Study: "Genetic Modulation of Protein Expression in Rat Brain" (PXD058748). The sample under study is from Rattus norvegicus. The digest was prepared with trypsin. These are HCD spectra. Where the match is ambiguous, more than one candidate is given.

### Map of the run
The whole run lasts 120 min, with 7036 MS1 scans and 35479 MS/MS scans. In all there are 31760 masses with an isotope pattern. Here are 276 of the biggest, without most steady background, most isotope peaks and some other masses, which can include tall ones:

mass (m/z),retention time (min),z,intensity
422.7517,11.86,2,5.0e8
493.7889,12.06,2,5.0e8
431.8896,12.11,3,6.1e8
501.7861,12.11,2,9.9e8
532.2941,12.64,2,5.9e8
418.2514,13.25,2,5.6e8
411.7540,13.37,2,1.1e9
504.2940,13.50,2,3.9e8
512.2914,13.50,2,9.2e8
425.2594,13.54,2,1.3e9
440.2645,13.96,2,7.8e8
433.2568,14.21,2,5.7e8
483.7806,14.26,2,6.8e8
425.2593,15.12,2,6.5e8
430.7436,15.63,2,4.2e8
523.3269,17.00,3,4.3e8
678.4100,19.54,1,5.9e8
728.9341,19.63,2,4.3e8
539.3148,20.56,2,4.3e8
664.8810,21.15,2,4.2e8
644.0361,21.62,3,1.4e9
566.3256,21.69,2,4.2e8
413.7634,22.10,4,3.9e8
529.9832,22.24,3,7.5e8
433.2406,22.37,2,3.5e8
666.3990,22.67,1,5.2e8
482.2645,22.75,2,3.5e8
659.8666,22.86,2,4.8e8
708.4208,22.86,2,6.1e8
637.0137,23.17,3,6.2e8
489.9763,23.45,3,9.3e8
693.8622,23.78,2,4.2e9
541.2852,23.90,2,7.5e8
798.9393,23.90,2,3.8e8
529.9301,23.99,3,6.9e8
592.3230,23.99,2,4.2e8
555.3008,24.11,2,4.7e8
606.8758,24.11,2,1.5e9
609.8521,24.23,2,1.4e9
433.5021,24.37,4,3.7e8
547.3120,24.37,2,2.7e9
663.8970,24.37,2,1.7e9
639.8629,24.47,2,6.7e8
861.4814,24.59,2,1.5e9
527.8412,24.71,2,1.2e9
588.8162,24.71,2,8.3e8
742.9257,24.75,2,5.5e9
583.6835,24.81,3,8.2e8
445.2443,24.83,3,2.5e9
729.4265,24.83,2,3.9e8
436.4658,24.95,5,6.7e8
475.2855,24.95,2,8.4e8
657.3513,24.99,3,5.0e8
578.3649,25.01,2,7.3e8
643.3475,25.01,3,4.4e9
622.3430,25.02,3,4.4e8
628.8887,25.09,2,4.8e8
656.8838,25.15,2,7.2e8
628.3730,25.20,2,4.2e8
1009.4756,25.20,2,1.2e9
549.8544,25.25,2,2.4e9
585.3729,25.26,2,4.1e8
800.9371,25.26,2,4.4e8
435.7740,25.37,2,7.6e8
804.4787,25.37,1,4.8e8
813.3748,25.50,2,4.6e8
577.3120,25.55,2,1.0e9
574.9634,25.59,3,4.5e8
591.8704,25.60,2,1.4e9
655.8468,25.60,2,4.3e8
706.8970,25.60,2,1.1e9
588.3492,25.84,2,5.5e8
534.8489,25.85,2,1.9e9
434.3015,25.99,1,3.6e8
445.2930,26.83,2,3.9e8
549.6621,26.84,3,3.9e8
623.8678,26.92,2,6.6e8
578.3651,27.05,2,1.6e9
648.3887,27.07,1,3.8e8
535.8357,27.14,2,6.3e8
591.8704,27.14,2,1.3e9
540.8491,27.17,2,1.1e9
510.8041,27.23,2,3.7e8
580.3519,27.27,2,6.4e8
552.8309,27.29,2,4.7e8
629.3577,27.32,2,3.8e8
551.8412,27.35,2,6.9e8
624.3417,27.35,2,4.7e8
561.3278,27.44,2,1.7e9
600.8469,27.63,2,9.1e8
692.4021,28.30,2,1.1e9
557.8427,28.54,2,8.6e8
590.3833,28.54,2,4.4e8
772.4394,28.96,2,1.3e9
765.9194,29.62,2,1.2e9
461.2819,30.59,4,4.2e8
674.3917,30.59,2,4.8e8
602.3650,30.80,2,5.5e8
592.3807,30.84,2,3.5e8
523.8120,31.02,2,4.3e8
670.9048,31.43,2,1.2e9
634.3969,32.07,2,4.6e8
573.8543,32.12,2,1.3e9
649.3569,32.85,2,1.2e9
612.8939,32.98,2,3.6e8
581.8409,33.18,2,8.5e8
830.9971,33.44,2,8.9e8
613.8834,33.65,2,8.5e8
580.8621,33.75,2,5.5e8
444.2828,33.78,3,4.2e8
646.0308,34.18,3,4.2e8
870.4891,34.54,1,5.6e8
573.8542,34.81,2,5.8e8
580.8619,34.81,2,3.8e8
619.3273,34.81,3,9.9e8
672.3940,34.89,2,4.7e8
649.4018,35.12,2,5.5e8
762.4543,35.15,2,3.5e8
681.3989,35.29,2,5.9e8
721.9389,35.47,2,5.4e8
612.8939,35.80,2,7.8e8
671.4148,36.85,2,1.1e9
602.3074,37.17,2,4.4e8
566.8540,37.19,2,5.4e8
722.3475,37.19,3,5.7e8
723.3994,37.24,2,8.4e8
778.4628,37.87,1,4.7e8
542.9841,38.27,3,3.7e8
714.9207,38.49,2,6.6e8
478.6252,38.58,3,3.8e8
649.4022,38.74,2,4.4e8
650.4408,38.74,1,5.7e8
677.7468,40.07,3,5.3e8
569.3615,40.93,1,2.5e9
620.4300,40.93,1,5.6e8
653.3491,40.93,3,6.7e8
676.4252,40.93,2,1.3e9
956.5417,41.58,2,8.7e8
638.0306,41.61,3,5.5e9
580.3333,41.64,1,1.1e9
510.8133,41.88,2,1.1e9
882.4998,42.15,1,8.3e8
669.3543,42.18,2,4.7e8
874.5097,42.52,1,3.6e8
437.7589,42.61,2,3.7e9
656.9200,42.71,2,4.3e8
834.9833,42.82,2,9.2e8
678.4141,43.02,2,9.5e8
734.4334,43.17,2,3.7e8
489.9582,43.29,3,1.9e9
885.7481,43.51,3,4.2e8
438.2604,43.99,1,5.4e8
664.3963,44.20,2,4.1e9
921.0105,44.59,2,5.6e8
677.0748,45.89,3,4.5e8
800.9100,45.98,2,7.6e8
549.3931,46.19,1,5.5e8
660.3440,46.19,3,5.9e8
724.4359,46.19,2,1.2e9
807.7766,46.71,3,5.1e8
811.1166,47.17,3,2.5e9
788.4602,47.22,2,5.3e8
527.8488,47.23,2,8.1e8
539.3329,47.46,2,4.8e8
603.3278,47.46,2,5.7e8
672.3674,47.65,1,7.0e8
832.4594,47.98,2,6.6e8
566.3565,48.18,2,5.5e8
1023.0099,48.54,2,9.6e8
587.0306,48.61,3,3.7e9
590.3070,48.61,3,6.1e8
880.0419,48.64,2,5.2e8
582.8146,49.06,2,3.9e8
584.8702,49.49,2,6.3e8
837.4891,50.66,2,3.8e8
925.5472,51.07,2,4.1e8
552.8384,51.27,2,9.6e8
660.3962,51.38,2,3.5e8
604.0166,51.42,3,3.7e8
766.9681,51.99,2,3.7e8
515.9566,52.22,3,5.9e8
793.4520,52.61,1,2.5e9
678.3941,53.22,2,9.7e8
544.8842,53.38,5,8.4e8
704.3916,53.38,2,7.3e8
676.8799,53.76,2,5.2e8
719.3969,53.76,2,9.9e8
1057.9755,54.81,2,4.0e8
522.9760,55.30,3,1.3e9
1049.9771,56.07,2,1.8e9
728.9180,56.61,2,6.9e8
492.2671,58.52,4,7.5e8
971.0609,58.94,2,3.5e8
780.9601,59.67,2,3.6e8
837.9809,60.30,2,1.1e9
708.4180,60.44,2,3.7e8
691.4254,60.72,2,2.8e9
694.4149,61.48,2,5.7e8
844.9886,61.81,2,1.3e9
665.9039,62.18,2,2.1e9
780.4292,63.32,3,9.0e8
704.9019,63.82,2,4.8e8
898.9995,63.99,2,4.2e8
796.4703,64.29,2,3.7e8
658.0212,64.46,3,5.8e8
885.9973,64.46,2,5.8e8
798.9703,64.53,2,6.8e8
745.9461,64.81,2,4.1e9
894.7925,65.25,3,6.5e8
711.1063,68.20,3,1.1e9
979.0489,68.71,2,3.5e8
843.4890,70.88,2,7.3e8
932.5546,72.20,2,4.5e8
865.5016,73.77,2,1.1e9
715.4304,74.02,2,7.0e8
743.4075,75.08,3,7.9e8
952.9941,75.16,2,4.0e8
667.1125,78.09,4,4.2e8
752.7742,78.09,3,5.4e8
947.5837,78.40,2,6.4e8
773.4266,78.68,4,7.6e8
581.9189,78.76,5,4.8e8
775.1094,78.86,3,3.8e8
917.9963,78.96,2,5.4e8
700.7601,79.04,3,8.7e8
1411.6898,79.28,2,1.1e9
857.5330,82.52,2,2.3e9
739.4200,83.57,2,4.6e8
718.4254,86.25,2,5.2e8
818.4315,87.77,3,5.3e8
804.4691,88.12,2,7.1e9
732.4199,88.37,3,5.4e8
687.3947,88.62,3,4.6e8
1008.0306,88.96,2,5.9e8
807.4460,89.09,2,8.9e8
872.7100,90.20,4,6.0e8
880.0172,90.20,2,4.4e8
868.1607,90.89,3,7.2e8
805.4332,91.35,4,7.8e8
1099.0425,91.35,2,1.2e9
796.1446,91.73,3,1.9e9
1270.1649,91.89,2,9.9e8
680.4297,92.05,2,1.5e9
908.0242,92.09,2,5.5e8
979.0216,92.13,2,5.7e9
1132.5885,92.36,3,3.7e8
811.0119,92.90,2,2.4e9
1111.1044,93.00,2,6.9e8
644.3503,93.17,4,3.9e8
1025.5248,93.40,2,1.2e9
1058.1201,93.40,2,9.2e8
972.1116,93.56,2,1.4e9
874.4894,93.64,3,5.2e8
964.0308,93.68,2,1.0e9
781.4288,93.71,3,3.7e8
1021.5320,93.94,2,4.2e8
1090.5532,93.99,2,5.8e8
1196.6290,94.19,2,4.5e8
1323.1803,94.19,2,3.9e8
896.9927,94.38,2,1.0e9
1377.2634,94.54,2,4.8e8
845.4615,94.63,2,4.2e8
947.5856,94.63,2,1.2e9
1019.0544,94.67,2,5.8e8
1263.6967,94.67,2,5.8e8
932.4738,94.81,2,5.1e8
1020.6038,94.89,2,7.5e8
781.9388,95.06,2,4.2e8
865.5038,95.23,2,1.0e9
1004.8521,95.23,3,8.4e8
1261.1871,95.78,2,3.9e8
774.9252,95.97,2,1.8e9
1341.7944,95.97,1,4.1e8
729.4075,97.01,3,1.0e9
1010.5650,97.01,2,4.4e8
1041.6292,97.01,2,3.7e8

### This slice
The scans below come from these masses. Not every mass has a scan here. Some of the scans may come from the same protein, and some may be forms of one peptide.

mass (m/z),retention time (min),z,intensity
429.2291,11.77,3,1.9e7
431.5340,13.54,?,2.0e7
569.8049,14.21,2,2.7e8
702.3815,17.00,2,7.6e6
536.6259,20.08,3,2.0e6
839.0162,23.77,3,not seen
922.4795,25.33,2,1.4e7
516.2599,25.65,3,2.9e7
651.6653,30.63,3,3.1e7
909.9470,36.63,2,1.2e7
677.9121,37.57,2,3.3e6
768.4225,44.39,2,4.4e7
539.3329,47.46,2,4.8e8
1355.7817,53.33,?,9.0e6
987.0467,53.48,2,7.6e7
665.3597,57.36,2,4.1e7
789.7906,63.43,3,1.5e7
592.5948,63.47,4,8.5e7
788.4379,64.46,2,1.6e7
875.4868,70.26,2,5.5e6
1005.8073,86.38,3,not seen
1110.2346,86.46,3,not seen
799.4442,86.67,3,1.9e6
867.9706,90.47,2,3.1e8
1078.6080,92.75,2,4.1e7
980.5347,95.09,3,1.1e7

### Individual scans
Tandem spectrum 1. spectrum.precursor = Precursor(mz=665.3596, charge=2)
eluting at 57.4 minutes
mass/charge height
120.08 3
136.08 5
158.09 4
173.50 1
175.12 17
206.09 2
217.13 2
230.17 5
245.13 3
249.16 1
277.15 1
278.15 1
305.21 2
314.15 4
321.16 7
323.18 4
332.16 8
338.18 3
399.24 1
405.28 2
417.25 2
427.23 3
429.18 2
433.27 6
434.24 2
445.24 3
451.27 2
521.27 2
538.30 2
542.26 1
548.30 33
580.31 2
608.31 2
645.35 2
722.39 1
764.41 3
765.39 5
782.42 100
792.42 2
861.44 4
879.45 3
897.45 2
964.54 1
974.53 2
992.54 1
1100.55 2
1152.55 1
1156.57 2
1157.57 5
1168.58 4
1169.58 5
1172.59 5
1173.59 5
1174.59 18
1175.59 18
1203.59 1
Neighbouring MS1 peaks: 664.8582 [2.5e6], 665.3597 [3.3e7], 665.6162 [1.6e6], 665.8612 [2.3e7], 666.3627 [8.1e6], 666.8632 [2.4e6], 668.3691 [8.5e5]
Proposed peptide: [TMTpro]-QDPSFLYR
Confidence: leaning
Could also be: [TMTpro]-QDPFSLYR (doubtful)
The peaks leave doubt about the order of one residue pair.
Source protein: Adaptor related protein complex 5 subunit zeta 1 (AABR07035428.2, A0ABK0LWU2), if the peptide is right
Fragment matches, assuming the first: 782.42 (y6), 548.30 (b2), 175.12 (y1), 332.16 (int PSF), 321.16 (y2-NH3), 433.27 (b1), 136.08 (Y immonium), 765.39 (y6-NH3), 314.15 (int PSF-H2O), 861.44 (b5-H2O), 158.09 (y1-NH3), 879.45 (b5), 764.41 (y6-H2O), 338.18 (y2), 445.24 (int PSFL), 120.08 (F immonium), 305.21 (whole tag), 645.35 (b3), 451.27 (y3), 897.45 (y7), 405.28 (a1), 608.31 (int PSFLY), 434.24 (y3-NH3), 974.53 (b6-H2O), 992.54 (b6), 249.16 (int LY-CO), 964.54 (a6), 277.15 (int LY)

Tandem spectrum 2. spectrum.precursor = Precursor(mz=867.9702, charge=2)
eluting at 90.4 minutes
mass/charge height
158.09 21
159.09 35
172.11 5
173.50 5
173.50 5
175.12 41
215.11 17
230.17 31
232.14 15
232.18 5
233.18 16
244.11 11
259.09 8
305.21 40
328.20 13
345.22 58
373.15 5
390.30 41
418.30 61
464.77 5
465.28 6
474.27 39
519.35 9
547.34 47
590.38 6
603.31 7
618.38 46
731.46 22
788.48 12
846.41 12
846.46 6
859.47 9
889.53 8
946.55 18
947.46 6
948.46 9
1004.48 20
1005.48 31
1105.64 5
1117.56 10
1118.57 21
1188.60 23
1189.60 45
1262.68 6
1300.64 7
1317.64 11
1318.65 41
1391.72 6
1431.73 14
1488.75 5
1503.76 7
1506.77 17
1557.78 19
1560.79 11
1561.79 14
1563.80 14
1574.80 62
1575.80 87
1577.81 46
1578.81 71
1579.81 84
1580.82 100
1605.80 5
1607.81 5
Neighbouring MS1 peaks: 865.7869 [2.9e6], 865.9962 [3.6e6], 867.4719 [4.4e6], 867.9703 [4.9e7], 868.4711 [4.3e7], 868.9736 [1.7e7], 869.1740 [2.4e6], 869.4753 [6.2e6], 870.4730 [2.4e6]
Proposed peptide: [TMTpro]-LEALGTGWEELGR
Confidence: confident
Could also be: none
Source protein: Spectrin beta chain, non-erythrocytic 2 (Sptbn2, Q9QWN8)
Fragment matches: 418.30 (b1), 345.22 (y3), 547.34 (b2), 618.38 (b3), 390.30 (a1), 175.12 (y1), 305.21 (whole tag), 474.27 (y4), 159.09 (W immonium), 1188.60 (y11), 731.46 (b4), 158.09 (y1-NH3), 1004.48 (y9), 946.55 (b7), 215.11 (y2-NH3), 232.14 (y2), 328.20 (y3-NH3), 846.41 (y7), 788.48 (b5), 244.11 (int GW), 1317.64 (y12), 1117.56 (y10), 519.35 (a2), 889.53 (b6), 259.09 (int EE), 603.31 (y5), 590.38 (a3), 947.46 (y8), 373.15 (int GWE)

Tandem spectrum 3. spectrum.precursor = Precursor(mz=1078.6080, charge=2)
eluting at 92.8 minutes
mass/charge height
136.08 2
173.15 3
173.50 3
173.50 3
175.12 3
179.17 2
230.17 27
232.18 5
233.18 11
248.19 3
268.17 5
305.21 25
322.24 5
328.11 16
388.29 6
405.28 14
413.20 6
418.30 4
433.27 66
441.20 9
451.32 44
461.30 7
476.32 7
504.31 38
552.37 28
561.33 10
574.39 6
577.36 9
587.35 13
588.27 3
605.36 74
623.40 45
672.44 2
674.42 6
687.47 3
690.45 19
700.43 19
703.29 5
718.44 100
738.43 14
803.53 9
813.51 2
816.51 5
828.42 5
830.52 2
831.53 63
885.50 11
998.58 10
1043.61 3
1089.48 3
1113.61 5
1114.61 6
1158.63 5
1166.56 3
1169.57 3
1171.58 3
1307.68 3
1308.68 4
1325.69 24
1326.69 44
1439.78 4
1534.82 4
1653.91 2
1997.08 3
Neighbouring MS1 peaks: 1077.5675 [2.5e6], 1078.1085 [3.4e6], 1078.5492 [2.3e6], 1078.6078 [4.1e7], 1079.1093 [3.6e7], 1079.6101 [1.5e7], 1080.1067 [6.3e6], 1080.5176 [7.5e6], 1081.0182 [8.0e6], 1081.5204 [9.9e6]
Proposed peptide: [TMTpro]-QATLIPDDIFDATK[TMTpro]
Confidence: confident
Could also be: none
Source protein: Leucine rich repeat containing 40 (Lrrc40, A0A8I6GL58)
Fragment matches: 718.44 (b4), 605.36 (b3), 433.27 (b1), 831.53 (b5), 623.40 (y3), 451.32 (y1), 504.31 (b2), 552.37 (y2), 305.21 (whole tag), 1325.69 (y9), 700.43 (b4-H2O), 690.45 (a4), 328.11 (int PDD), 405.28 (a1), 738.43 (y4), 587.35 (b3-H2O), 885.50 (y5), 998.58 (y6), 577.36 (a3), 803.53 (a5), 441.20 (int IPDD), 476.32 (a2), 1114.61 (y7 M+1), 1113.61 (y7), 1158.63 (b8), 703.29 (int PDDIFD), 1308.68 (y9-H2O M+1), 1307.68 (y9-H2O), 588.27 (int PDDIF), 1043.61 (b7), 813.51 (b5-H2O)

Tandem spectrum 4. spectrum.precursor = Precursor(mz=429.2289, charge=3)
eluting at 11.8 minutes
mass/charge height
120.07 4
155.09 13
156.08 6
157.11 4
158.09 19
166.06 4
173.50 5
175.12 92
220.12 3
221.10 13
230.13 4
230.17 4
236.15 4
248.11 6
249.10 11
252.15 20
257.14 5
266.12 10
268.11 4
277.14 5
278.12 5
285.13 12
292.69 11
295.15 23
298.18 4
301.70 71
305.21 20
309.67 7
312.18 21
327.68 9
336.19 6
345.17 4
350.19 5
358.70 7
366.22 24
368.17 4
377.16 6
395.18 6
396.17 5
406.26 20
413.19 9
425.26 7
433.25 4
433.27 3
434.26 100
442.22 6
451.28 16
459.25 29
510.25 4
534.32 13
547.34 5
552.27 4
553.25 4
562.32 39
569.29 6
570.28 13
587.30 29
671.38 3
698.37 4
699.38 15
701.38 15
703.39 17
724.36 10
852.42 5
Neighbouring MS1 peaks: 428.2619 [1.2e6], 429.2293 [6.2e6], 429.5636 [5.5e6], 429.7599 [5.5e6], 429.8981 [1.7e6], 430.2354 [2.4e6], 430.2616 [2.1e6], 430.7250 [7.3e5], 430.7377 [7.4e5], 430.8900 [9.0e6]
Proposed peptide: [TMTpro]-EQHQFHR
Confidence: confident
Could also be: none
Source protein: Spectrin beta chain, non-erythrocytic 2 (Sptbn2, Q9QWN8)
Fragment matches: 434.26 (b1), 175.12 (y1), 562.32 (b2), 459.25 (y3), 587.30 (y4), 295.15 (y2-NH3), 312.18 (y2), 406.26 (a1), 305.21 (whole tag), 158.09 (y1-NH3), 699.38 (b3), 534.32 (a2), 570.28 (y4-NH3), 285.13 (int FH), 266.12 (int QH), 724.36 (y5), 413.19 (int HQF), 442.22 (y3-NH3), 569.29 (y4-H2O), 350.19 (b3^2+), 852.42 (y6), 257.14 (int FH-CO), 157.11 (y1-H2O), 230.13 (y3^2+), 671.38 (a3)

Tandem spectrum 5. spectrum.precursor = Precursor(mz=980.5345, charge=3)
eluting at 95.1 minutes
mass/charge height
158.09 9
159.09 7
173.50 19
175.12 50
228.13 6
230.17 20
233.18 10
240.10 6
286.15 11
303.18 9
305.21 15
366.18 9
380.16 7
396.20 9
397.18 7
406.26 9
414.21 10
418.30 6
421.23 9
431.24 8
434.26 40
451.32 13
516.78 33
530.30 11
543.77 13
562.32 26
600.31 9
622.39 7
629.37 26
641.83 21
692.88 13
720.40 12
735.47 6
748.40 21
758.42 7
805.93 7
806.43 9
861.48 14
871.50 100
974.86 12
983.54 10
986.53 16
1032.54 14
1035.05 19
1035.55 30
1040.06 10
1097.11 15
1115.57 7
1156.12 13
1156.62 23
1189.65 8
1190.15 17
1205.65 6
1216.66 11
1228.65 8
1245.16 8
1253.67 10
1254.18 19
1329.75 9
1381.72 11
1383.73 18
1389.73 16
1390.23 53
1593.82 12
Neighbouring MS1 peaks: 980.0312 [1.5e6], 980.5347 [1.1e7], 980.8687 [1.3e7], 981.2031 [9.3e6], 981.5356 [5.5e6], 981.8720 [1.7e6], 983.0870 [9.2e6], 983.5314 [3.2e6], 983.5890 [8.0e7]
Proposed peptide: [TMTpro]-EQWLNGLALPERLEDLEVVQQR
Confidence: confident
Could also be: none
Source protein: Spectrin beta chain, non-erythrocytic 2 (Sptbn2, Q9QWN8)
Fragment matches: 871.50 (y7), 175.12 (y1), 434.26 (b1), 1035.55 (b15^2+ M+1), 629.37 (y5), 562.32 (b2), 1156.62 (b17^2+ M+1), 748.40 (b3), 1035.05 (b15^2+), 1254.18 (y21^2+ M+1), 1190.15 (y20^2+ M+1), 986.53 (y8), 305.21 (whole tag), 1032.54 (b6), 861.48 (b4), 692.88 (y11^2+), 1156.12 (b17^2+), 974.86 (precursor-NH3^3+), 720.40 (a3), 1593.82 (y13-NH3), 530.30 (y4), 1216.66 (b8), 286.15 (y2-NH3), 1253.67 (y21^2+), 414.21 (y3-NH3), 1040.06 (y18^2+), 158.09 (y1-NH3), 406.26 (a1), 806.43 (y13^2+ M+1), 303.18 (y2), 1329.75 (b9), 431.24 (y3), 1228.65 (y10), 1189.65 (y20^2+), 1245.16 (y21-NH3^2+), 805.93 (y13^2+), 1115.57 (y9), 758.42 (y6), 159.09 (W immonium), 1205.65 (b18^2+), 228.13 (int LN)

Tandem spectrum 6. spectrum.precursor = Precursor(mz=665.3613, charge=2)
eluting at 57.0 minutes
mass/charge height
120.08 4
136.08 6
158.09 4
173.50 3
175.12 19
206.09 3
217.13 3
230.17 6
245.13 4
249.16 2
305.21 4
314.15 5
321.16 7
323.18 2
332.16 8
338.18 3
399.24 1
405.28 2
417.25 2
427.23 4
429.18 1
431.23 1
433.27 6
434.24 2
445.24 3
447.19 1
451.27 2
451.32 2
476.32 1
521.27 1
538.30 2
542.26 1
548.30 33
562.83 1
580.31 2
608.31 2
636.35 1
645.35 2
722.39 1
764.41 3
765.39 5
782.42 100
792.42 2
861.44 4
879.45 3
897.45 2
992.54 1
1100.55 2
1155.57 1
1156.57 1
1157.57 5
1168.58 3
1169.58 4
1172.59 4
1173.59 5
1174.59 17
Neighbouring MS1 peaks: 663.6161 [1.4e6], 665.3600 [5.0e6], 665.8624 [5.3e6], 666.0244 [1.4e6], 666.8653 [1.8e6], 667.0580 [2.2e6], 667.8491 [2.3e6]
Proposed peptide: [TMTpro]-QDPSFLYR
Confidence: fairly confident
Could also be: [TMTpro]-QDPFSLYR (doubtful)
The peaks leave doubt about the order of one residue pair.
Source protein: Adaptor related protein complex 5 subunit zeta 1 (AABR07035428.2, A0ABK0LWU2)
Fragment matches, assuming the first: 782.42 (y6), 548.30 (b2), 175.12 (y1), 332.16 (int PSF), 321.16 (y2-NH3), 433.27 (b1), 136.08 (Y immonium), 765.39 (y6-NH3), 314.15 (int PSF-H2O), 120.08 (F immonium), 305.21 (whole tag), 861.44 (b5-H2O), 158.09 (y1-NH3), 764.41 (y6-H2O), 879.45 (b5), 338.18 (y2), 445.24 (int PSFL), 405.28 (a1), 645.35 (b3), 451.27 (y3), 897.45 (y7), 608.31 (int PSFLY), 434.24 (y3-NH3), 992.54 (b6), 447.19 (int DPSF)

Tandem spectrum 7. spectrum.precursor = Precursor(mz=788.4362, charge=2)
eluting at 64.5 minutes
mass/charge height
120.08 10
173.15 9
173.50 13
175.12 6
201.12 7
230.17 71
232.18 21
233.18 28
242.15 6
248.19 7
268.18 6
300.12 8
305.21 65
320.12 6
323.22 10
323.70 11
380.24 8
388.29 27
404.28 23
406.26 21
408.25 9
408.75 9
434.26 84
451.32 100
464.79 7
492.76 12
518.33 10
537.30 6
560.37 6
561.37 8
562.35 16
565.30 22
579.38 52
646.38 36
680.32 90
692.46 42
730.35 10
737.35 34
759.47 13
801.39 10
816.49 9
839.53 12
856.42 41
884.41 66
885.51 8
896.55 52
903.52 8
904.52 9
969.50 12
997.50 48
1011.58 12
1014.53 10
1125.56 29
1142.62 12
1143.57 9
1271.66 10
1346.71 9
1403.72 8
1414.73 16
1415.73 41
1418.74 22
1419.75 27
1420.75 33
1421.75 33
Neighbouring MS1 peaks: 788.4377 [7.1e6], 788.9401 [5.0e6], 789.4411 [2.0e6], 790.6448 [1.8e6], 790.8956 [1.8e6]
Proposed peptide: [TMTpro]-EMDGFLQK[TMTpro]
Confidence: confident
Could also be: none
Source protein: Phosphomannomutase (Pmm2, B5DF46)
Fragment matches: 451.32 (y1), 680.32 (b3), 434.26 (b1), 884.41 (b5), 305.21 (whole tag), 579.38 (y2), 896.55 (y5), 997.50 (b6), 692.46 (y3), 856.42 (a5), 737.35 (b4), 1125.56 (b7), 565.30 (b2), 406.26 (a1), 562.35 (y2-NH3), 1011.58 (y6), 1142.62 (y7), 839.53 (y4), 969.50 (a6), 120.08 (F immonium), 561.37 (y2-H2O), 320.12 (int DGF), 537.30 (a2), 242.15 (int LQ)

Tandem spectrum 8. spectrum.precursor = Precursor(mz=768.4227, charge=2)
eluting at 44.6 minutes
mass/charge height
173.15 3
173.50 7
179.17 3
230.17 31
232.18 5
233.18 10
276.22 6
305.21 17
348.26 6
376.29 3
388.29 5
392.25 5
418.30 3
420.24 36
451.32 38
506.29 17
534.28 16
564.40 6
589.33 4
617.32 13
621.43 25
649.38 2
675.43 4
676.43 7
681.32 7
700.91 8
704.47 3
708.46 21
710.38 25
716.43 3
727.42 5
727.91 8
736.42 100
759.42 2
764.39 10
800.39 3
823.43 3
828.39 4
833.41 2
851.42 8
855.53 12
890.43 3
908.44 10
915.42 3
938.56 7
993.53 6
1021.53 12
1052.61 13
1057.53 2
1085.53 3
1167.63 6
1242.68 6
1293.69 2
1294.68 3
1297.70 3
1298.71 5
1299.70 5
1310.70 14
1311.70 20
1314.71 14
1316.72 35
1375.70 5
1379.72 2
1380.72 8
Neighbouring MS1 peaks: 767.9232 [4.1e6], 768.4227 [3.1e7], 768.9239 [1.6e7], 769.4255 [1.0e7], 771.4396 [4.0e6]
Proposed peptide: [TMTpro]-DNM[Oxidation]FSGLK[TMTpro]
Confidence: confident
Could also be: none
Source protein: Glucose-6-phosphate isomerase (Gpi, Q6P6V0)
Fragment matches: 736.42 (precursor-CH4SO^2+), 451.32 (y1), 420.24 (b1), 621.43 (y3), 708.46 (y4), 506.29 (a2), 305.21 (whole tag), 534.28 (b2), 1052.61 (y7-CH4SO), 617.32 (b3-CH4SO), 1021.53 (b7-CH4SO), 855.53 (y5), 908.44 (b6-CH4SO), 764.39 (b4-CH4SO), 851.42 (b5-CH4SO), 681.32 (b3), 938.56 (y6-CH4SO), 564.40 (y2), 392.25 (a1), 828.39 (b4), 800.39 (a4), 1085.53 (b7), 915.42 (b5), 759.42 (precursor-H2O^2+), 1057.53 (a7)

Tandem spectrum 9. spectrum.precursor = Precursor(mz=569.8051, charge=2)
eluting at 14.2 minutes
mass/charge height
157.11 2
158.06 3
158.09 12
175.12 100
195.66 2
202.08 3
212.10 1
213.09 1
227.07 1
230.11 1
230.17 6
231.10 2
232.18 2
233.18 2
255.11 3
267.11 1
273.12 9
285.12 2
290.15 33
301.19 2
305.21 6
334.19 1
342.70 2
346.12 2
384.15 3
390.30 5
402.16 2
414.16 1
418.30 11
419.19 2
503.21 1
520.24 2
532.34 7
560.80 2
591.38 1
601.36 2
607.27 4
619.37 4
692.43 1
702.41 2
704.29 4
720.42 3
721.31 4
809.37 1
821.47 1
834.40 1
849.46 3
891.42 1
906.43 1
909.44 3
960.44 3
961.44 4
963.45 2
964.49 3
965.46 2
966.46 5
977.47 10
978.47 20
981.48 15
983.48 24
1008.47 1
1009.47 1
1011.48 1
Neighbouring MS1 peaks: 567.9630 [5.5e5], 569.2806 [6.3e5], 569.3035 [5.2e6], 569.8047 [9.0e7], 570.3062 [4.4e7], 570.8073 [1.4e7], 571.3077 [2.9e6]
Proposed peptide: [TMTpro]-INSTEDR
Confidence: confident
Could also be: none
Source protein: Glucose-6-phosphate isomerase (Gpi, Q6P6V0)
Fragment matches: 175.12 (y1), 290.15 (y2), 158.09 (y1-NH3), 418.30 (b1), 273.12 (y2-NH3), 532.34 (b2), 305.21 (whole tag), 390.30 (a1), 721.31 (y6), 619.37 (b3), 704.29 (y6-NH3), 607.27 (y5), 849.46 (b5), 720.42 (b4), 202.08 (int NS), 964.49 (b6), 157.11 (y1-H2O), 520.24 (y4), 419.19 (y3), 702.41 (b4-H2O), 560.80 (precursor-H2O^2+), 231.10 (int TE), 601.36 (b3-H2O), 402.16 (y3-NH3), 346.12 (int TED), 591.38 (a3), 821.47 (a5), 503.21 (y4-NH3), 213.09 (int TE-H2O), 692.43 (a4)

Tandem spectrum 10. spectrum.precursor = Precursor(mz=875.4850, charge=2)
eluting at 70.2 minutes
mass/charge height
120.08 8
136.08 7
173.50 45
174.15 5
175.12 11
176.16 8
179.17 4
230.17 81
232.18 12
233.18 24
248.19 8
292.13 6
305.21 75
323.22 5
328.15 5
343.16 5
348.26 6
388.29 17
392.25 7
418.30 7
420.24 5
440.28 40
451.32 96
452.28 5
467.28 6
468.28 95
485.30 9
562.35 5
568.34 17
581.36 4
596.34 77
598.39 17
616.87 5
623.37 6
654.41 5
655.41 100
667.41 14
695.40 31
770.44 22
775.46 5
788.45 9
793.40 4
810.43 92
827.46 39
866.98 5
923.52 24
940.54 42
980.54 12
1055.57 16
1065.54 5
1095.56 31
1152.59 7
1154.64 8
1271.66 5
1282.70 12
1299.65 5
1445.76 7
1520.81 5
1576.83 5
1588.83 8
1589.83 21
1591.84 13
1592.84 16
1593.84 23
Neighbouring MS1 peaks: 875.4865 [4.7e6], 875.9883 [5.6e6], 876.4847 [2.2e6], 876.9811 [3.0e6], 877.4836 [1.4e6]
Proposed peptide: [TMTpro]-YQVDLGDGFK[TMTpro]
Confidence: confident
Could also be: none
Source protein: Sortilin-related VPS10 domain containing receptor 2 (Sorcs2, D3ZW09)
Fragment matches: 655.41 (y3), 451.32 (y1), 468.28 (b1), 810.43 (b4), 596.34 (b2), 305.21 (whole tag), 940.54 (y6), 440.28 (a1), 827.46 (y5), 695.40 (b3), 1095.56 (b7), 923.52 (b5), 770.44 (y4), 598.39 (y2), 568.34 (a2), 1055.57 (y7), 667.41 (a3), 980.54 (b6), 1282.70 (y9), 1154.64 (y8), 120.08 (F immonium), 1152.59 (b8), 136.08 (Y immonium), 1299.65 (b9), 343.16 (int QVD), 1271.66 (a9), 581.36 (y2-NH3), 793.40 (b4-NH3)

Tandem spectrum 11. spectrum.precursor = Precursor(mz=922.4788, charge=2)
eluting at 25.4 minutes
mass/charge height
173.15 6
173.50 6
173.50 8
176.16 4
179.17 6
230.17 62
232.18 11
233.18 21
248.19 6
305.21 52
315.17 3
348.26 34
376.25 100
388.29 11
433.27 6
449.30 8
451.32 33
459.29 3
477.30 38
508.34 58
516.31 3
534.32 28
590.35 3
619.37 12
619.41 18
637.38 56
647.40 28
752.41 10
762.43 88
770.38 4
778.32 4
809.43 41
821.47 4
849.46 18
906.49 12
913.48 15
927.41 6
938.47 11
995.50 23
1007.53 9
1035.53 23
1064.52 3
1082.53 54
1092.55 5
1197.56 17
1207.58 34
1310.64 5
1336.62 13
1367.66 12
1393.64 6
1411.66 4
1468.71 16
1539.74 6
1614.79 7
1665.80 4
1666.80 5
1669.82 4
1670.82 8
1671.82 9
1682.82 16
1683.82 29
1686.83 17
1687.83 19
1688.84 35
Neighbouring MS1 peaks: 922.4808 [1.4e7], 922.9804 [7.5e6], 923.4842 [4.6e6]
Proposed peptide: [TMTpro]-ATGLDSGEGDEGK[TMTpro]
Confidence: confident
Could also be: none
Source protein: WD repeat-containing protein 81 (Wdr81, D4A929)
Fragment matches: 376.25 (b1), 762.43 (b5), 508.34 (y2), 637.38 (y3), 1082.53 (y8), 305.21 (whole tag), 809.43 (y5), 477.30 (b2), 1207.58 (b10), 348.26 (a1), 451.32 (y1), 647.40 (b4), 534.32 (b3), 1035.53 (b8), 995.50 (y7), 619.41 (a4), 849.46 (b6), 1197.56 (y9), 1468.71 (y12), 913.48 (precursor-H2O^2+), 1336.62 (b11), 619.37 (y3-H2O), 1367.66 (y11), 906.49 (b7), 938.47 (y6), 752.41 (y4), 1007.53 (a8), 449.30 (a2), 1393.64 (b12), 1092.55 (b9), 1310.64 (y10), 821.47 (a6), 459.29 (b2-H2O), 1064.52 (y8-H2O), 516.31 (b3-H2O)

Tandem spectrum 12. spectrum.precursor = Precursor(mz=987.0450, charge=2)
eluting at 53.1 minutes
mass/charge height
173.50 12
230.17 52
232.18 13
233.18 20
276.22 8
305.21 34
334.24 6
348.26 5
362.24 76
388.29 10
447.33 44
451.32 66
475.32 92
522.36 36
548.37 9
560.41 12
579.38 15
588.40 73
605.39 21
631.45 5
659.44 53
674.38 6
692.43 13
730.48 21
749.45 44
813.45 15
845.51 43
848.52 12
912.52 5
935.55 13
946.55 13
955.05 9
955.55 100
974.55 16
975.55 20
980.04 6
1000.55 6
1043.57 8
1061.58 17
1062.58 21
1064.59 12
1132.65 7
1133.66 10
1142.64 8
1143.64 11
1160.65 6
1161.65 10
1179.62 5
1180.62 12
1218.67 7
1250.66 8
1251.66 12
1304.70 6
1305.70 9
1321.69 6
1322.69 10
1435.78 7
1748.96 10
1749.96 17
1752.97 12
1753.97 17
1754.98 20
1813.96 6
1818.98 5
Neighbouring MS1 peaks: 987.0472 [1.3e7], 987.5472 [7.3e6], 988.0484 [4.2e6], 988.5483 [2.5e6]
Proposed peptide: [TMTpro]-GILAADESVGSM[Oxidation]AK[TMTpro]
Confidence: confident
Could also be: none
Source protein: Fructose-bisphosphate aldolase C (Aldoc, P09117)
Fragment matches: 475.32 (b2), 362.24 (b1), 588.40 (b3), 451.32 (y1), 659.44 (b4), 749.45 (y5-CH4SO), 447.33 (a2), 845.51 (b6), 522.36 (y2), 305.21 (whole tag), 605.39 (y3-CH4SO), 730.48 (b5), 1062.58 (b8 M+1), 1061.58 (b8), 974.55 (b7), 813.45 (y5), 692.43 (y4-CH4SO), 935.55 (y7-CH4SO), 1064.59 (y8-CH4SO), 848.52 (y6-CH4SO), 560.41 (a3), 1143.64 (b9-H2O M+1), 1133.66 (a9 M+1), 955.05 (precursor-CH4SO^2+), 1305.70 (b11 M+1), 1142.64 (b9-H2O), 1250.66 (y10-CH4SO), 1043.57 (b8-H2O), 1132.65 (a9), 1160.65 (b9), 1304.70 (b11), 1321.69 (y11-CH4SO), 334.24 (a1), 912.52 (y6), 1179.62 (y9-CH4SO), 631.45 (a4)

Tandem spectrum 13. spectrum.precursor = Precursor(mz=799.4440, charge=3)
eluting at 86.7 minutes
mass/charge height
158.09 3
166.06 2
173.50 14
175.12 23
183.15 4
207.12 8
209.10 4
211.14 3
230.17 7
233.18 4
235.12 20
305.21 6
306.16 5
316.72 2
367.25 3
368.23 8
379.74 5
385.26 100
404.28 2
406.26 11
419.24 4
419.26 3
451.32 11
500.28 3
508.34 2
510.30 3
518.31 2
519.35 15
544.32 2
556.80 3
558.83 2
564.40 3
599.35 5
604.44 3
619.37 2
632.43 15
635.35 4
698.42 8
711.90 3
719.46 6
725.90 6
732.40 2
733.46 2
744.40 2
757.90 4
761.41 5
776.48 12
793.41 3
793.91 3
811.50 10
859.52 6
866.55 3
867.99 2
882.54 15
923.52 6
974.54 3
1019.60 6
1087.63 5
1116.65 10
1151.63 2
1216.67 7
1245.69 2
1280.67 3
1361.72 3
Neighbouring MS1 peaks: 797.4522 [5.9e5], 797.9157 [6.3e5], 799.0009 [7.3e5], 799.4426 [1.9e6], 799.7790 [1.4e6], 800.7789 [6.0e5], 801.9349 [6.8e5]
Proposed peptide: [TMTpro]-TLISGM[Oxidation]IDEPHAIVVDPLR
Confidence: confident
Could also be: none
Source protein: Prolow-density lipoprotein receptor-related protein 1 (Lrp1, G3V928)
Fragment matches: 385.26 (y3), 175.12 (y1), 235.12 (int PH), 882.54 (y8), 632.43 (b3), 519.35 (b2), 776.48 (b5), 406.26 (b1), 811.50 (y7), 1116.65 (y10), 207.12 (int PH-CO), 698.42 (y6), 368.23 (y3-NH3), 1216.67 (b9-CH4SO), 923.52 (b6), 859.52 (b6-CH4SO), 719.46 (b4), 1019.60 (y9), 305.21 (whole tag), 306.16 (int PHA), 599.35 (y5), 1087.63 (b8-CH4SO), 183.15 (int PL-CO), 419.24 (int PHAI), 757.90 (b11^2+), 209.10 (int HA), 510.30 (y9^2+), 367.25 (y3-H2O), 211.14 (int PL), 604.44 (a3), 793.91 (b12^2+ M+1), 158.09 (y1-NH3), 793.41 (b12^2+), 500.28 (y4), 1280.67 (b9), 1151.63 (b8), 558.83 (y10^2+), 1245.69 (y11), 518.31 (int PHAIV)

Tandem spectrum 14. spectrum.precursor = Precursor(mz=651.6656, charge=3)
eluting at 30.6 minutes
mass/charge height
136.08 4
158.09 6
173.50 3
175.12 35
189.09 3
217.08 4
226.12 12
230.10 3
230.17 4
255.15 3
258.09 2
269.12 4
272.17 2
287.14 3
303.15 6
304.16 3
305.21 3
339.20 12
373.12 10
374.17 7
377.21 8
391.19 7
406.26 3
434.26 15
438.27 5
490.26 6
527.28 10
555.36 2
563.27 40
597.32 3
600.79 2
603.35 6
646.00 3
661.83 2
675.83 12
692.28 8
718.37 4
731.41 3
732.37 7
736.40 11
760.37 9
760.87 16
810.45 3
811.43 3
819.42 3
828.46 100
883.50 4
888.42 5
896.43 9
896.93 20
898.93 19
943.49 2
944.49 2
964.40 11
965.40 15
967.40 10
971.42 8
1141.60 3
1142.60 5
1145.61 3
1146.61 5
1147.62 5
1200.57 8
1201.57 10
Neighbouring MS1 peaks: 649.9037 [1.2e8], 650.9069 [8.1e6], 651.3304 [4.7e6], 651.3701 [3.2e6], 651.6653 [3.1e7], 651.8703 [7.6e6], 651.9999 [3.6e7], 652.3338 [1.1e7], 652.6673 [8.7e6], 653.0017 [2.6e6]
Proposed peptide: [TMTpro]-EYRPC[Carbamidomethyl]DPQLVSER
Confidence: confident
Could also be: none
Source protein: Spectrin beta chain, non-erythrocytic 2 (Sptbn2, Q9QWN8)
Fragment matches: 828.46 (y7), 563.27 (b6^2+), 175.12 (y1), 760.87 (y12^2+ M+1), 434.26 (b1), 675.83 (b8^2+), 226.12 (int PQ), 339.20 (int PQL), 736.40 (b3-NH3), 373.12 (int PC[Carbamidomethyl]D), 1201.57 (y10 M+1), 760.37 (y12^2+), 1200.57 (y10), 377.21 (b3^2+), 391.19 (y3), 374.17 (y3-NH3), 732.37 (b9^2+), 603.35 (y5), 158.09 (y1-NH3), 490.26 (y4), 438.27 (int PQLV), 217.08 (int SE), 136.08 (Y immonium), 810.45 (y7-H2O), 811.43 (y7-NH3), 230.10 (int PC[Carbamidomethyl]-CO), 406.26 (a1), 305.21 (whole tag), 304.16 (y2), 189.09 (int SE-CO), 731.41 (y6), 646.00 (precursor-NH3^3+), 287.14 (y2-NH3), 597.32 (b2), 258.09 (int PC[Carbamidomethyl]), 600.79 (y10^2+), 944.49 (y8 M+1), 943.49 (y8)

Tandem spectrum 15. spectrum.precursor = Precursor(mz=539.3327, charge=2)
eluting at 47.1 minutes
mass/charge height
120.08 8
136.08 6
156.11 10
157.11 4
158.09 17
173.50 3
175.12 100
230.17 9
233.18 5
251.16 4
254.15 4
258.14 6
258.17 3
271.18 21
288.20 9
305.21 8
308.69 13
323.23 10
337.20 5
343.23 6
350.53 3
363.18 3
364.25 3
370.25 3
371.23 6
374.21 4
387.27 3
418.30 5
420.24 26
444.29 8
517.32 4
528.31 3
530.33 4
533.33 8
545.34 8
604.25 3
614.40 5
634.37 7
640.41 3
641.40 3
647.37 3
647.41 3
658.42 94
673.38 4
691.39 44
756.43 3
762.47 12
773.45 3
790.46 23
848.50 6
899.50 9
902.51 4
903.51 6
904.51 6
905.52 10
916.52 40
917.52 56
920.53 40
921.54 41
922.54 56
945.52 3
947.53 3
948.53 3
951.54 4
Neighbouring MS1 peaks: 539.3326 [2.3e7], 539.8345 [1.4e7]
Proposed peptide: [TMTpro]-DLTGVLR
Confidence: confident
Could also be: none
Source protein: Spectrin beta chain, non-erythrocytic 2 (Sptbn2, Q9QWN8)
Fragment matches: 175.12 (y1), 658.42 (y6), 691.39 (b4), 420.24 (b1), 790.46 (b5), 271.18 (y2-NH3), 158.09 (y1-NH3), 762.47 (a5), 288.20 (y2), 444.29 (y4), 533.33 (b2), 545.34 (y5), 305.21 (whole tag), 634.37 (b3), 371.23 (int LTGV), 258.14 (int TGV), 530.33 (precursor-H2O^2+), 673.38 (b4-H2O), 157.11 (y1-H2O), 640.41 (y6-H2O), 528.31 (y5-NH3), 641.40 (y6-NH3), 387.27 (y3), 370.25 (y3-NH3)

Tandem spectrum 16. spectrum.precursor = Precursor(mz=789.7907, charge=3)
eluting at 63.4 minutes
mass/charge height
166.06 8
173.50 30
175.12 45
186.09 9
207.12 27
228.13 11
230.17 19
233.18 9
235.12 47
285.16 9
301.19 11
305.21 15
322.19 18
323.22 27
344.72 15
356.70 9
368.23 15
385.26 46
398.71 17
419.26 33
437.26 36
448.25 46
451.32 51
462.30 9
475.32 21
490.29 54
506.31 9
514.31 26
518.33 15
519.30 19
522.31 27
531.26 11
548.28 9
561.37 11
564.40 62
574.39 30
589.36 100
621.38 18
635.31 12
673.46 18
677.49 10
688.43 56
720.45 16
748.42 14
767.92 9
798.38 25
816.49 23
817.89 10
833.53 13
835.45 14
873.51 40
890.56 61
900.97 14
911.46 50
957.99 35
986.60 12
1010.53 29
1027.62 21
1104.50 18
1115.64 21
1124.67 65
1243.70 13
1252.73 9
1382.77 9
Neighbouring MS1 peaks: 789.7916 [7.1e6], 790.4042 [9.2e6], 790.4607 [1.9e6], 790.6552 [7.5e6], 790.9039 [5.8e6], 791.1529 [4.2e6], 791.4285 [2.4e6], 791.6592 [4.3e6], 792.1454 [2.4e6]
Proposed peptide: [TMTpro]-NAVVQGLEQPHGLVVHPLR
Confidence: confident
Could also be: none
Source protein: Prolow-density lipoprotein receptor-related protein 1 (Lrp1, G3V928)
Fragment matches: 589.36 (b3), 1124.67 (y10), 890.56 (y8), 688.43 (b4), 490.29 (b2), 235.12 (int PH), 385.26 (y3), 175.12 (y1), 873.51 (b6), 419.26 (b1), 522.31 (y4), 207.12 (int PH-CO), 514.31 (y9^2+), 816.49 (b5), 1115.64 (b8), 1027.62 (y9), 621.38 (y5), 720.45 (y6), 368.23 (y3-NH3), 305.21 (whole tag), 1243.70 (b9), 833.53 (y7), 986.60 (b7), 228.13 (int VQ), 561.37 (a3), 1252.73 (y11), 186.09 (int QG), 285.16 (int VQG), 767.92 (b12^2+), 462.30 (a2)

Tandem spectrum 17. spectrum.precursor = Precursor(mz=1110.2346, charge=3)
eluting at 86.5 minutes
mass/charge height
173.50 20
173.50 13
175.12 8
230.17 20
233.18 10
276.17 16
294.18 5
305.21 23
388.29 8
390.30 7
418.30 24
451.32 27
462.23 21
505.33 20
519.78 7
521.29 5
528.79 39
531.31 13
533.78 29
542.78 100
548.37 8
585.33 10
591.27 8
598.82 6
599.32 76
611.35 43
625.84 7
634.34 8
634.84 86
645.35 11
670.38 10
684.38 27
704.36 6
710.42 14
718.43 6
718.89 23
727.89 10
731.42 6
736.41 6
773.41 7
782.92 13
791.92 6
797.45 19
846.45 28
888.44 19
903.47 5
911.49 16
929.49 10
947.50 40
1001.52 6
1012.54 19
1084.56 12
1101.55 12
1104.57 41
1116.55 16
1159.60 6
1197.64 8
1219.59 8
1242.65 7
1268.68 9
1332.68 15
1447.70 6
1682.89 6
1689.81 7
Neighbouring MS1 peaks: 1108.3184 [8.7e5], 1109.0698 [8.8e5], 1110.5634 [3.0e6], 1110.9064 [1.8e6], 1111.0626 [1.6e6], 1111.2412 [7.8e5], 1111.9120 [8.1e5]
Proposed peptide: [TMTpro]-ISPEDTHLAVSQPLTEM[Oxidation]FTNSVC[Carbamidomethyl]K[TMTpro]
Confidence: confident
Could also be: none
Source protein: Small glutamine-rich tetratricopeptide repeat-containing protein beta (Sgtb, Q80W98)
Fragment matches: 542.78 (b7^2+), 634.84 (b9^2+), 599.32 (b8^2+), 611.35 (y2), 1104.57 (precursor-NH3^3+), 947.50 (b6), 533.78 (b7-H2O^2+), 846.45 (b5), 451.32 (y1), 684.38 (b10^2+), 418.30 (b1), 305.21 (whole tag), 718.89 (b11-H2O^2+), 505.33 (b2), 1012.54 (y6), 797.45 (y4), 911.49 (y5), 710.42 (y3), 782.92 (b12-H2O^2+), 1084.56 (b7), 727.89 (b11^2+), 929.49 (b6-H2O), 1268.68 (b9), 1197.64 (b8), 625.84 (b9-H2O^2+), 390.30 (a1), 1242.65 (y8-CH4SO), 1159.60 (y7), 1447.70 (y23-NH3^2+), 731.42 (b4), 791.92 (b12^2+)

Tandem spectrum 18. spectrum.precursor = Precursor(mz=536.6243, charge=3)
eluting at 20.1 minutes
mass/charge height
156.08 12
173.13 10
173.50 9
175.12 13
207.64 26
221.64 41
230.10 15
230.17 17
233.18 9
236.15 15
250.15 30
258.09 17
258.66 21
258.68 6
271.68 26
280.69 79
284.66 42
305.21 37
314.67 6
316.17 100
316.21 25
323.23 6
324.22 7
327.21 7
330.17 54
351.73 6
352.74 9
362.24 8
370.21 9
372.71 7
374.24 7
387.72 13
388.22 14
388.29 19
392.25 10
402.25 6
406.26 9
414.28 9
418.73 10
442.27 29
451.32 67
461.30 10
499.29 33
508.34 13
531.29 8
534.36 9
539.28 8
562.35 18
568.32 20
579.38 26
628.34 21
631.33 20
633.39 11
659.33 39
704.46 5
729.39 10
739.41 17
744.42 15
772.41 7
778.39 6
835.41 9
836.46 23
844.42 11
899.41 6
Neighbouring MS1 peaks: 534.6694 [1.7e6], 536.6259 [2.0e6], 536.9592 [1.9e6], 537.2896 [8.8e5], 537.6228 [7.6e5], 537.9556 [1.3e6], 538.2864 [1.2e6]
Proposed peptide: [TMTpro]-HGC[Carbamidomethyl]IPC[Carbamidomethyl]QK[TMTpro]
Confidence: confident
Could also be: none
Source protein: Ubiquitin carboxyl-terminal hydrolase CYLD (Cyld, Q66H62)
Fragment matches: 451.32 (y1), 330.17 (b3^2+), 221.64 (b1^2+), 659.33 (b3), 305.21 (whole tag), 499.29 (b2), 250.15 (b2^2+), 442.27 (b1), 579.38 (y2), 836.46 (y4), 631.33 (a3), 562.35 (y2-NH3), 739.41 (y3), 744.42 (a4), 418.73 (y4^2+), 414.28 (a1), 370.21 (y3^2+), 772.41 (b4)

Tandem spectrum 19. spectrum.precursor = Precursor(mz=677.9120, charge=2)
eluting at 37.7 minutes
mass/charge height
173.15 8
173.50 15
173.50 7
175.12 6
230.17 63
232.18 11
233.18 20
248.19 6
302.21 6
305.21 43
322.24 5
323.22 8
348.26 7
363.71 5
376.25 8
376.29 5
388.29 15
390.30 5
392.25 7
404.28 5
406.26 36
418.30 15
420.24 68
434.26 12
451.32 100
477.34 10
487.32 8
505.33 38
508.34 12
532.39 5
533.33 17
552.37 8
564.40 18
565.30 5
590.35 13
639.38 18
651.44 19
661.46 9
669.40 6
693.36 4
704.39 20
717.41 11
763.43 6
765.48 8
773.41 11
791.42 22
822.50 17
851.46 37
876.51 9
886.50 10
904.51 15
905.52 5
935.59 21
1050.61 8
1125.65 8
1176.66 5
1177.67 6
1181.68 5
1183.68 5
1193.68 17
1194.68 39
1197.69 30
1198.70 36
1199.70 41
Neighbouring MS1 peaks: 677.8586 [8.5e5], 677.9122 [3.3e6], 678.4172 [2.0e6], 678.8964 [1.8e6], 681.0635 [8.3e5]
Proposed peptide: [TMTpro]-DLGNSIK[TMTpro]
Confidence: confident
Could also be: none
Source protein: Kinase suppressor of ras 2 (Ksr2, M0RBD3)
Fragment matches: 451.32 (y1), 420.24 (b1), 305.21 (whole tag), 505.33 (a2), 791.42 (b5), 935.59 (y6), 704.39 (b4), 651.44 (y3), 564.40 (y2), 533.33 (b2), 822.50 (y5), 904.51 (b6), 590.35 (b3), 773.41 (b5-H2O), 886.50 (b6-H2O), 876.51 (a6), 765.48 (y4), 392.25 (a1), 763.43 (a5), 669.40 (precursor-NH3^2+)

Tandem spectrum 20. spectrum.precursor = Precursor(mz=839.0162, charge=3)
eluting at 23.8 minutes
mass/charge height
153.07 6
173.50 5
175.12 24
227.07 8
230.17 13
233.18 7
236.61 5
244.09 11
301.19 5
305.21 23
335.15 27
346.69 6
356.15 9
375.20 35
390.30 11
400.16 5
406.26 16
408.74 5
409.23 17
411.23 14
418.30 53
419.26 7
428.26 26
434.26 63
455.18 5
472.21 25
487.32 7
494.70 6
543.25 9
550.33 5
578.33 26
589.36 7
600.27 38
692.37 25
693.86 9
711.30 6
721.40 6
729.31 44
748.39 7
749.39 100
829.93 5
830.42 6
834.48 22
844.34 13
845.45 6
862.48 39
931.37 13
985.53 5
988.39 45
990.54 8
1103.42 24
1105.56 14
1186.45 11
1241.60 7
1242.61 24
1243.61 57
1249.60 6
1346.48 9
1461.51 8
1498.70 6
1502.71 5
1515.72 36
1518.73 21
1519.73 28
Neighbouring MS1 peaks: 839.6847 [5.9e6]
Proposed peptide: [TMTpro]-LC[Carbamidomethyl]NGIQDC[Carbamidomethyl]M[Oxidation]DGSDEGAHC[Carbamidomethyl]R
Confidence: confident
Could also be: none
Source protein: Prolow-density lipoprotein receptor-related protein 1 (Lrp1, G3V928)
Fragment matches: 749.39 (b4), 418.30 (b1), 988.39 (y9), 729.31 (y6), 862.48 (b5), 600.27 (y5), 335.15 (y2), 578.33 (b2), 472.21 (y3), 692.37 (b3), 1103.42 (y10), 175.12 (y1), 305.21 (whole tag), 834.48 (a5), 1105.56 (b7), 844.34 (y7), 931.37 (y8), 390.30 (a1), 1186.45 (y11-CH4SO), 244.09 (int QD), 356.15 (y6-H2O^2+), 1346.48 (y12-CH4SO), 543.25 (y4), 990.54 (b6), 1461.51 (y13-CH4SO), 711.30 (y6-H2O), 845.45 (b5-NH3), 721.40 (a4), 494.70 (y9^2+), 236.61 (y3^2+), 455.18 (y3-NH3), 550.33 (a2)

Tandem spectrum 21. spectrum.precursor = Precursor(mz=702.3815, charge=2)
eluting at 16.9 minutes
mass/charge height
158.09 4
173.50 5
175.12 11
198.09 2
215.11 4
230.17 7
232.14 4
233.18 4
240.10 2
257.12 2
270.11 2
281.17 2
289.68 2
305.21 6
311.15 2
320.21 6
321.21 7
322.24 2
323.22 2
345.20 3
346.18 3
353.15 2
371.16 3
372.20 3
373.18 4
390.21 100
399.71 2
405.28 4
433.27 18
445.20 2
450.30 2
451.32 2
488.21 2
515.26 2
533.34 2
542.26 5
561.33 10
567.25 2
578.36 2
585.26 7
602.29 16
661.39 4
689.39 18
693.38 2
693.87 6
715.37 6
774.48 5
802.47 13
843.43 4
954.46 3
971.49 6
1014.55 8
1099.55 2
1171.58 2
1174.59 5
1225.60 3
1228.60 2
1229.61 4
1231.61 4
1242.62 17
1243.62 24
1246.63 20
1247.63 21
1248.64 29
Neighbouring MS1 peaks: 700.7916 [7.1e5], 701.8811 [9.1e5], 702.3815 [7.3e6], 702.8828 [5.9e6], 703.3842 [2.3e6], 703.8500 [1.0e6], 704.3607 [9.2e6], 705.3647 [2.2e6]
Proposed peptide: [TMTpro]-QQQLPDGTGR
Confidence: confident
Could also be: none
Source protein: Spectrin beta chain, non-erythrocytic 2 (Sptbn2, Q9QWN8)
Fragment matches: 390.21 (y4), 689.39 (b3), 433.27 (b1), 602.29 (y6), 802.47 (b4), 175.12 (y1), 561.33 (b2), 1014.55 (b6), 585.26 (y6-NH3), 971.49 (y9), 693.87 (precursor-NH3^2+), 305.21 (whole tag), 715.37 (y7), 774.48 (a4), 405.28 (a1), 661.39 (a3), 215.11 (y2-NH3), 158.09 (y1-NH3), 232.14 (y2), 373.18 (y4-NH3), 843.43 (y8), 371.16 (int PDGT), 372.20 (y4-H2O), 954.46 (y9-NH3), 488.21 (y5-NH3), 270.11 (int PDG), 693.38 (precursor-H2O^2+), 257.12 (int QQ), 533.34 (a2)

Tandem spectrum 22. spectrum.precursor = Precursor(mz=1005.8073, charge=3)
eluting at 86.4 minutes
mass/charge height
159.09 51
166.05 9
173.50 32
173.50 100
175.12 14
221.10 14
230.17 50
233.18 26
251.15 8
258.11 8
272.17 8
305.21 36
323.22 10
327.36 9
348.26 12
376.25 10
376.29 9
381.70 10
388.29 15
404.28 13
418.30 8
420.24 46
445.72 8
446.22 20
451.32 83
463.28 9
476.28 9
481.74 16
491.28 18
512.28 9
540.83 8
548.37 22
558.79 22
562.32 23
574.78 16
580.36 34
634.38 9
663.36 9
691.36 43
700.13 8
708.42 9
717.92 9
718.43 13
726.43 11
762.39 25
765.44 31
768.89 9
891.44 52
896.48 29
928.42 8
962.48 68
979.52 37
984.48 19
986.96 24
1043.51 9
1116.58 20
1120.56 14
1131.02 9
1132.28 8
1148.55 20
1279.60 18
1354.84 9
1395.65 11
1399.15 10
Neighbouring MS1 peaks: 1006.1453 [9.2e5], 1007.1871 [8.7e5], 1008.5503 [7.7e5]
Proposed peptide: [TMTpro]-DAAEAEAWMGEQELHM[Oxidation]MGQEK[TMTpro]
Confidence: confident
Could also be: none
Source protein: Spectrin beta chain, non-erythrocytic 2 (Sptbn2, Q9QWN8)
Fragment matches: 451.32 (y1), 962.48 (b7), 891.44 (b6), 159.09 (W immonium), 420.24 (b1), 691.36 (b4), 979.52 (y6-CH4SO), 305.21 (whole tag), 580.36 (y2), 765.44 (y4), 896.48 (y5), 762.39 (b5), 986.96 (b15^2+), 562.32 (b3), 1148.55 (b8), 1116.58 (y7-CH4SO), 984.48 (precursor-CH4SO^3+), 1279.60 (b9), 491.28 (b2), 1120.56 (a8), 708.42 (y3), 663.36 (a4), 463.28 (a2), 1043.51 (y6), 251.15 (int LH), 258.11 (int EQ)

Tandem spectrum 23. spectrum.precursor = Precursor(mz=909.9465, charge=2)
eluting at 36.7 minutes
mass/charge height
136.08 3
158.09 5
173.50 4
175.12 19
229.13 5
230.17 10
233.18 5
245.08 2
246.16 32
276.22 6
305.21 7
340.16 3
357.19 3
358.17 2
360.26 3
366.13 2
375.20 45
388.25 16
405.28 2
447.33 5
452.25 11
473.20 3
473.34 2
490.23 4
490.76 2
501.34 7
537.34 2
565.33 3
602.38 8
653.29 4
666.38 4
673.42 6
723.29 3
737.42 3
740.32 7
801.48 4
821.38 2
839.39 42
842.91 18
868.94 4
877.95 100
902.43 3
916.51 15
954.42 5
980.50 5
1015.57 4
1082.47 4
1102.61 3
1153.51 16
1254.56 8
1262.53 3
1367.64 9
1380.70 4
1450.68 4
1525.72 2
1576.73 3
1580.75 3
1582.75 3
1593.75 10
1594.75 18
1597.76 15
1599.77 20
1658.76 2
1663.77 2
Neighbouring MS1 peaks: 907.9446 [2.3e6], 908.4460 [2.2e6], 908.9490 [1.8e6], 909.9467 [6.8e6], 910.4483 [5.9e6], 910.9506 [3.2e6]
Proposed peptide: [TMTpro]-M[Oxidation]LTAQDVSYDEAR
Confidence: confident
Could also be: none
Source protein: Spectrin beta chain, non-erythrocytic 2 (Sptbn2, Q9QWN8)
Fragment matches: 877.95 (precursor-CH4SO^2+), 375.20 (y3), 839.39 (y7), 246.16 (y2), 175.12 (y1), 1153.51 (y10), 916.51 (b6-CH4SO), 452.25 (b1), 1367.64 (y12), 1254.56 (y11), 602.38 (b3-CH4SO), 740.32 (y6), 501.34 (b2-CH4SO), 305.21 (whole tag), 673.42 (b4-CH4SO), 229.13 (y2-NH3), 158.09 (y1-NH3), 980.50 (b6), 954.42 (y8), 666.38 (b3), 801.48 (b5-CH4SO), 653.29 (y5), 490.23 (y4), 1380.70 (b10-CH4SO), 1015.57 (b7-CH4SO), 1082.47 (y9), 357.19 (y3-H2O), 473.20 (y4-NH3), 136.08 (Y immonium), 565.33 (b2), 723.29 (y6-NH3), 1102.61 (b8-CH4SO), 737.42 (b4), 245.08 (int DE), 366.13 (int SYD), 821.38 (y7-H2O), 537.34 (a2), 358.17 (y3-NH3)

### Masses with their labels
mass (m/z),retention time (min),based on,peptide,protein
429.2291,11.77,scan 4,[TMTpro]-EQHQFHR,Sptbn2
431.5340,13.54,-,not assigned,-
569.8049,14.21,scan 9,[TMTpro]-INSTEDR,Gpi
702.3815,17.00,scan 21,[TMTpro]-QQQLPDGTGR,Sptbn2
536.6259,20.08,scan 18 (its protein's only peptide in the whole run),[TMTpro]-HGC[Carbamidomethyl]IPC[Carbamidomethyl]QK[TMTpro],Cyld (rests on one peptide)
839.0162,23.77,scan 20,[TMTpro]-LC[Carbamidomethyl]NGIQDC[Carbamidomethyl]M[Oxidation]DGSDEGAHC[Carbamidomethyl]R,Lrp1
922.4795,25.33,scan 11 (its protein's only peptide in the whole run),[TMTpro]-ATGLDSGEGDEGK[TMTpro],Wdr81 (rests on one peptide)
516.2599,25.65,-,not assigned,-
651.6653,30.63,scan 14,[TMTpro]-EYRPC[Carbamidomethyl]DPQLVSER,Sptbn2
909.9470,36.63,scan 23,[TMTpro]-M[Oxidation]LTAQDVSYDEAR,Sptbn2
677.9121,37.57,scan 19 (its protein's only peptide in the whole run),[TMTpro]-DLGNSIK[TMTpro],Ksr2 (rests on one peptide)
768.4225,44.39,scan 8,[TMTpro]-DNM[Oxidation]FSGLK[TMTpro],Gpi
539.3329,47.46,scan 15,[TMTpro]-DLTGVLR,Sptbn2
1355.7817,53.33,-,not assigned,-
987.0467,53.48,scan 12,[TMTpro]-GILAADESVGSM[Oxidation]AK[TMTpro],Aldoc
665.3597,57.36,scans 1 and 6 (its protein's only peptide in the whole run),[TMTpro]-QDPSFLYR,Adaptor related protein complex 5 subunit zeta 1 (A0ABK0LWU2) (rests on one peptide)
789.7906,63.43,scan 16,[TMTpro]-NAVVQGLEQPHGLVVHPLR,Lrp1
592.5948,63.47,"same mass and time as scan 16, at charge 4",[TMTpro]-NAVVQGLEQPHGLVVHPLR,Lrp1
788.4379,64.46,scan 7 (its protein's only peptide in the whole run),[TMTpro]-EMDGFLQK[TMTpro],Pmm2 (rests on one peptide)
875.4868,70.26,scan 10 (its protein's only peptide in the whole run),[TMTpro]-YQVDLGDGFK[TMTpro],Sorcs2 (rests on one peptide)
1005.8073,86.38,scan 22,[TMTpro]-DAAEAEAWMGEQELHM[Oxidation]MGQEK[TMTpro],Sptbn2
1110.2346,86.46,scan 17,[TMTpro]-ISPEDTHLAVSQPLTEM[Oxidation]FTNSVC[Carbamidomethyl]K[TMTpro],Sgtb
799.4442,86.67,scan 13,[TMTpro]-TLISGM[Oxidation]IDEPHAIVVDPLR,Lrp1
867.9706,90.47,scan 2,[TMTpro]-LEALGTGWEELGR,Sptbn2
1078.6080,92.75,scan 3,[TMTpro]-QATLIPDDIFDATK[TMTpro],Lrrc40
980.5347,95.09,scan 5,[TMTpro]-EQWLNGLALPERLEDLEVVQQR,Sptbn2

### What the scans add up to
- Scans 2, 4, 5, 14, 15, 21, 22 and 23: 8 peptides of Spectrin beta chain, non-erythrocytic 2 (Sptbn2, Q9QWN8). These scans cover residues 603-615, 672-678, 872-893, 1147-1159, 1298-1310, 1489-1495, 1596-1616 and 1821-1830 of its 2388 residues.
- Scans 8 and 9: 2 peptides of Glucose-6-phosphate isomerase (Gpi, Q6P6V0). These scans cover residues 82-96 of its 558 residues.
- Scans 13, 16 and 20: 3 peptides of Prolow-density lipoprotein receptor-related protein 1 (Lrp1, G3V928). These scans cover residues 92-110, 1696-1714 and 3995-4013 of its 4545 residues.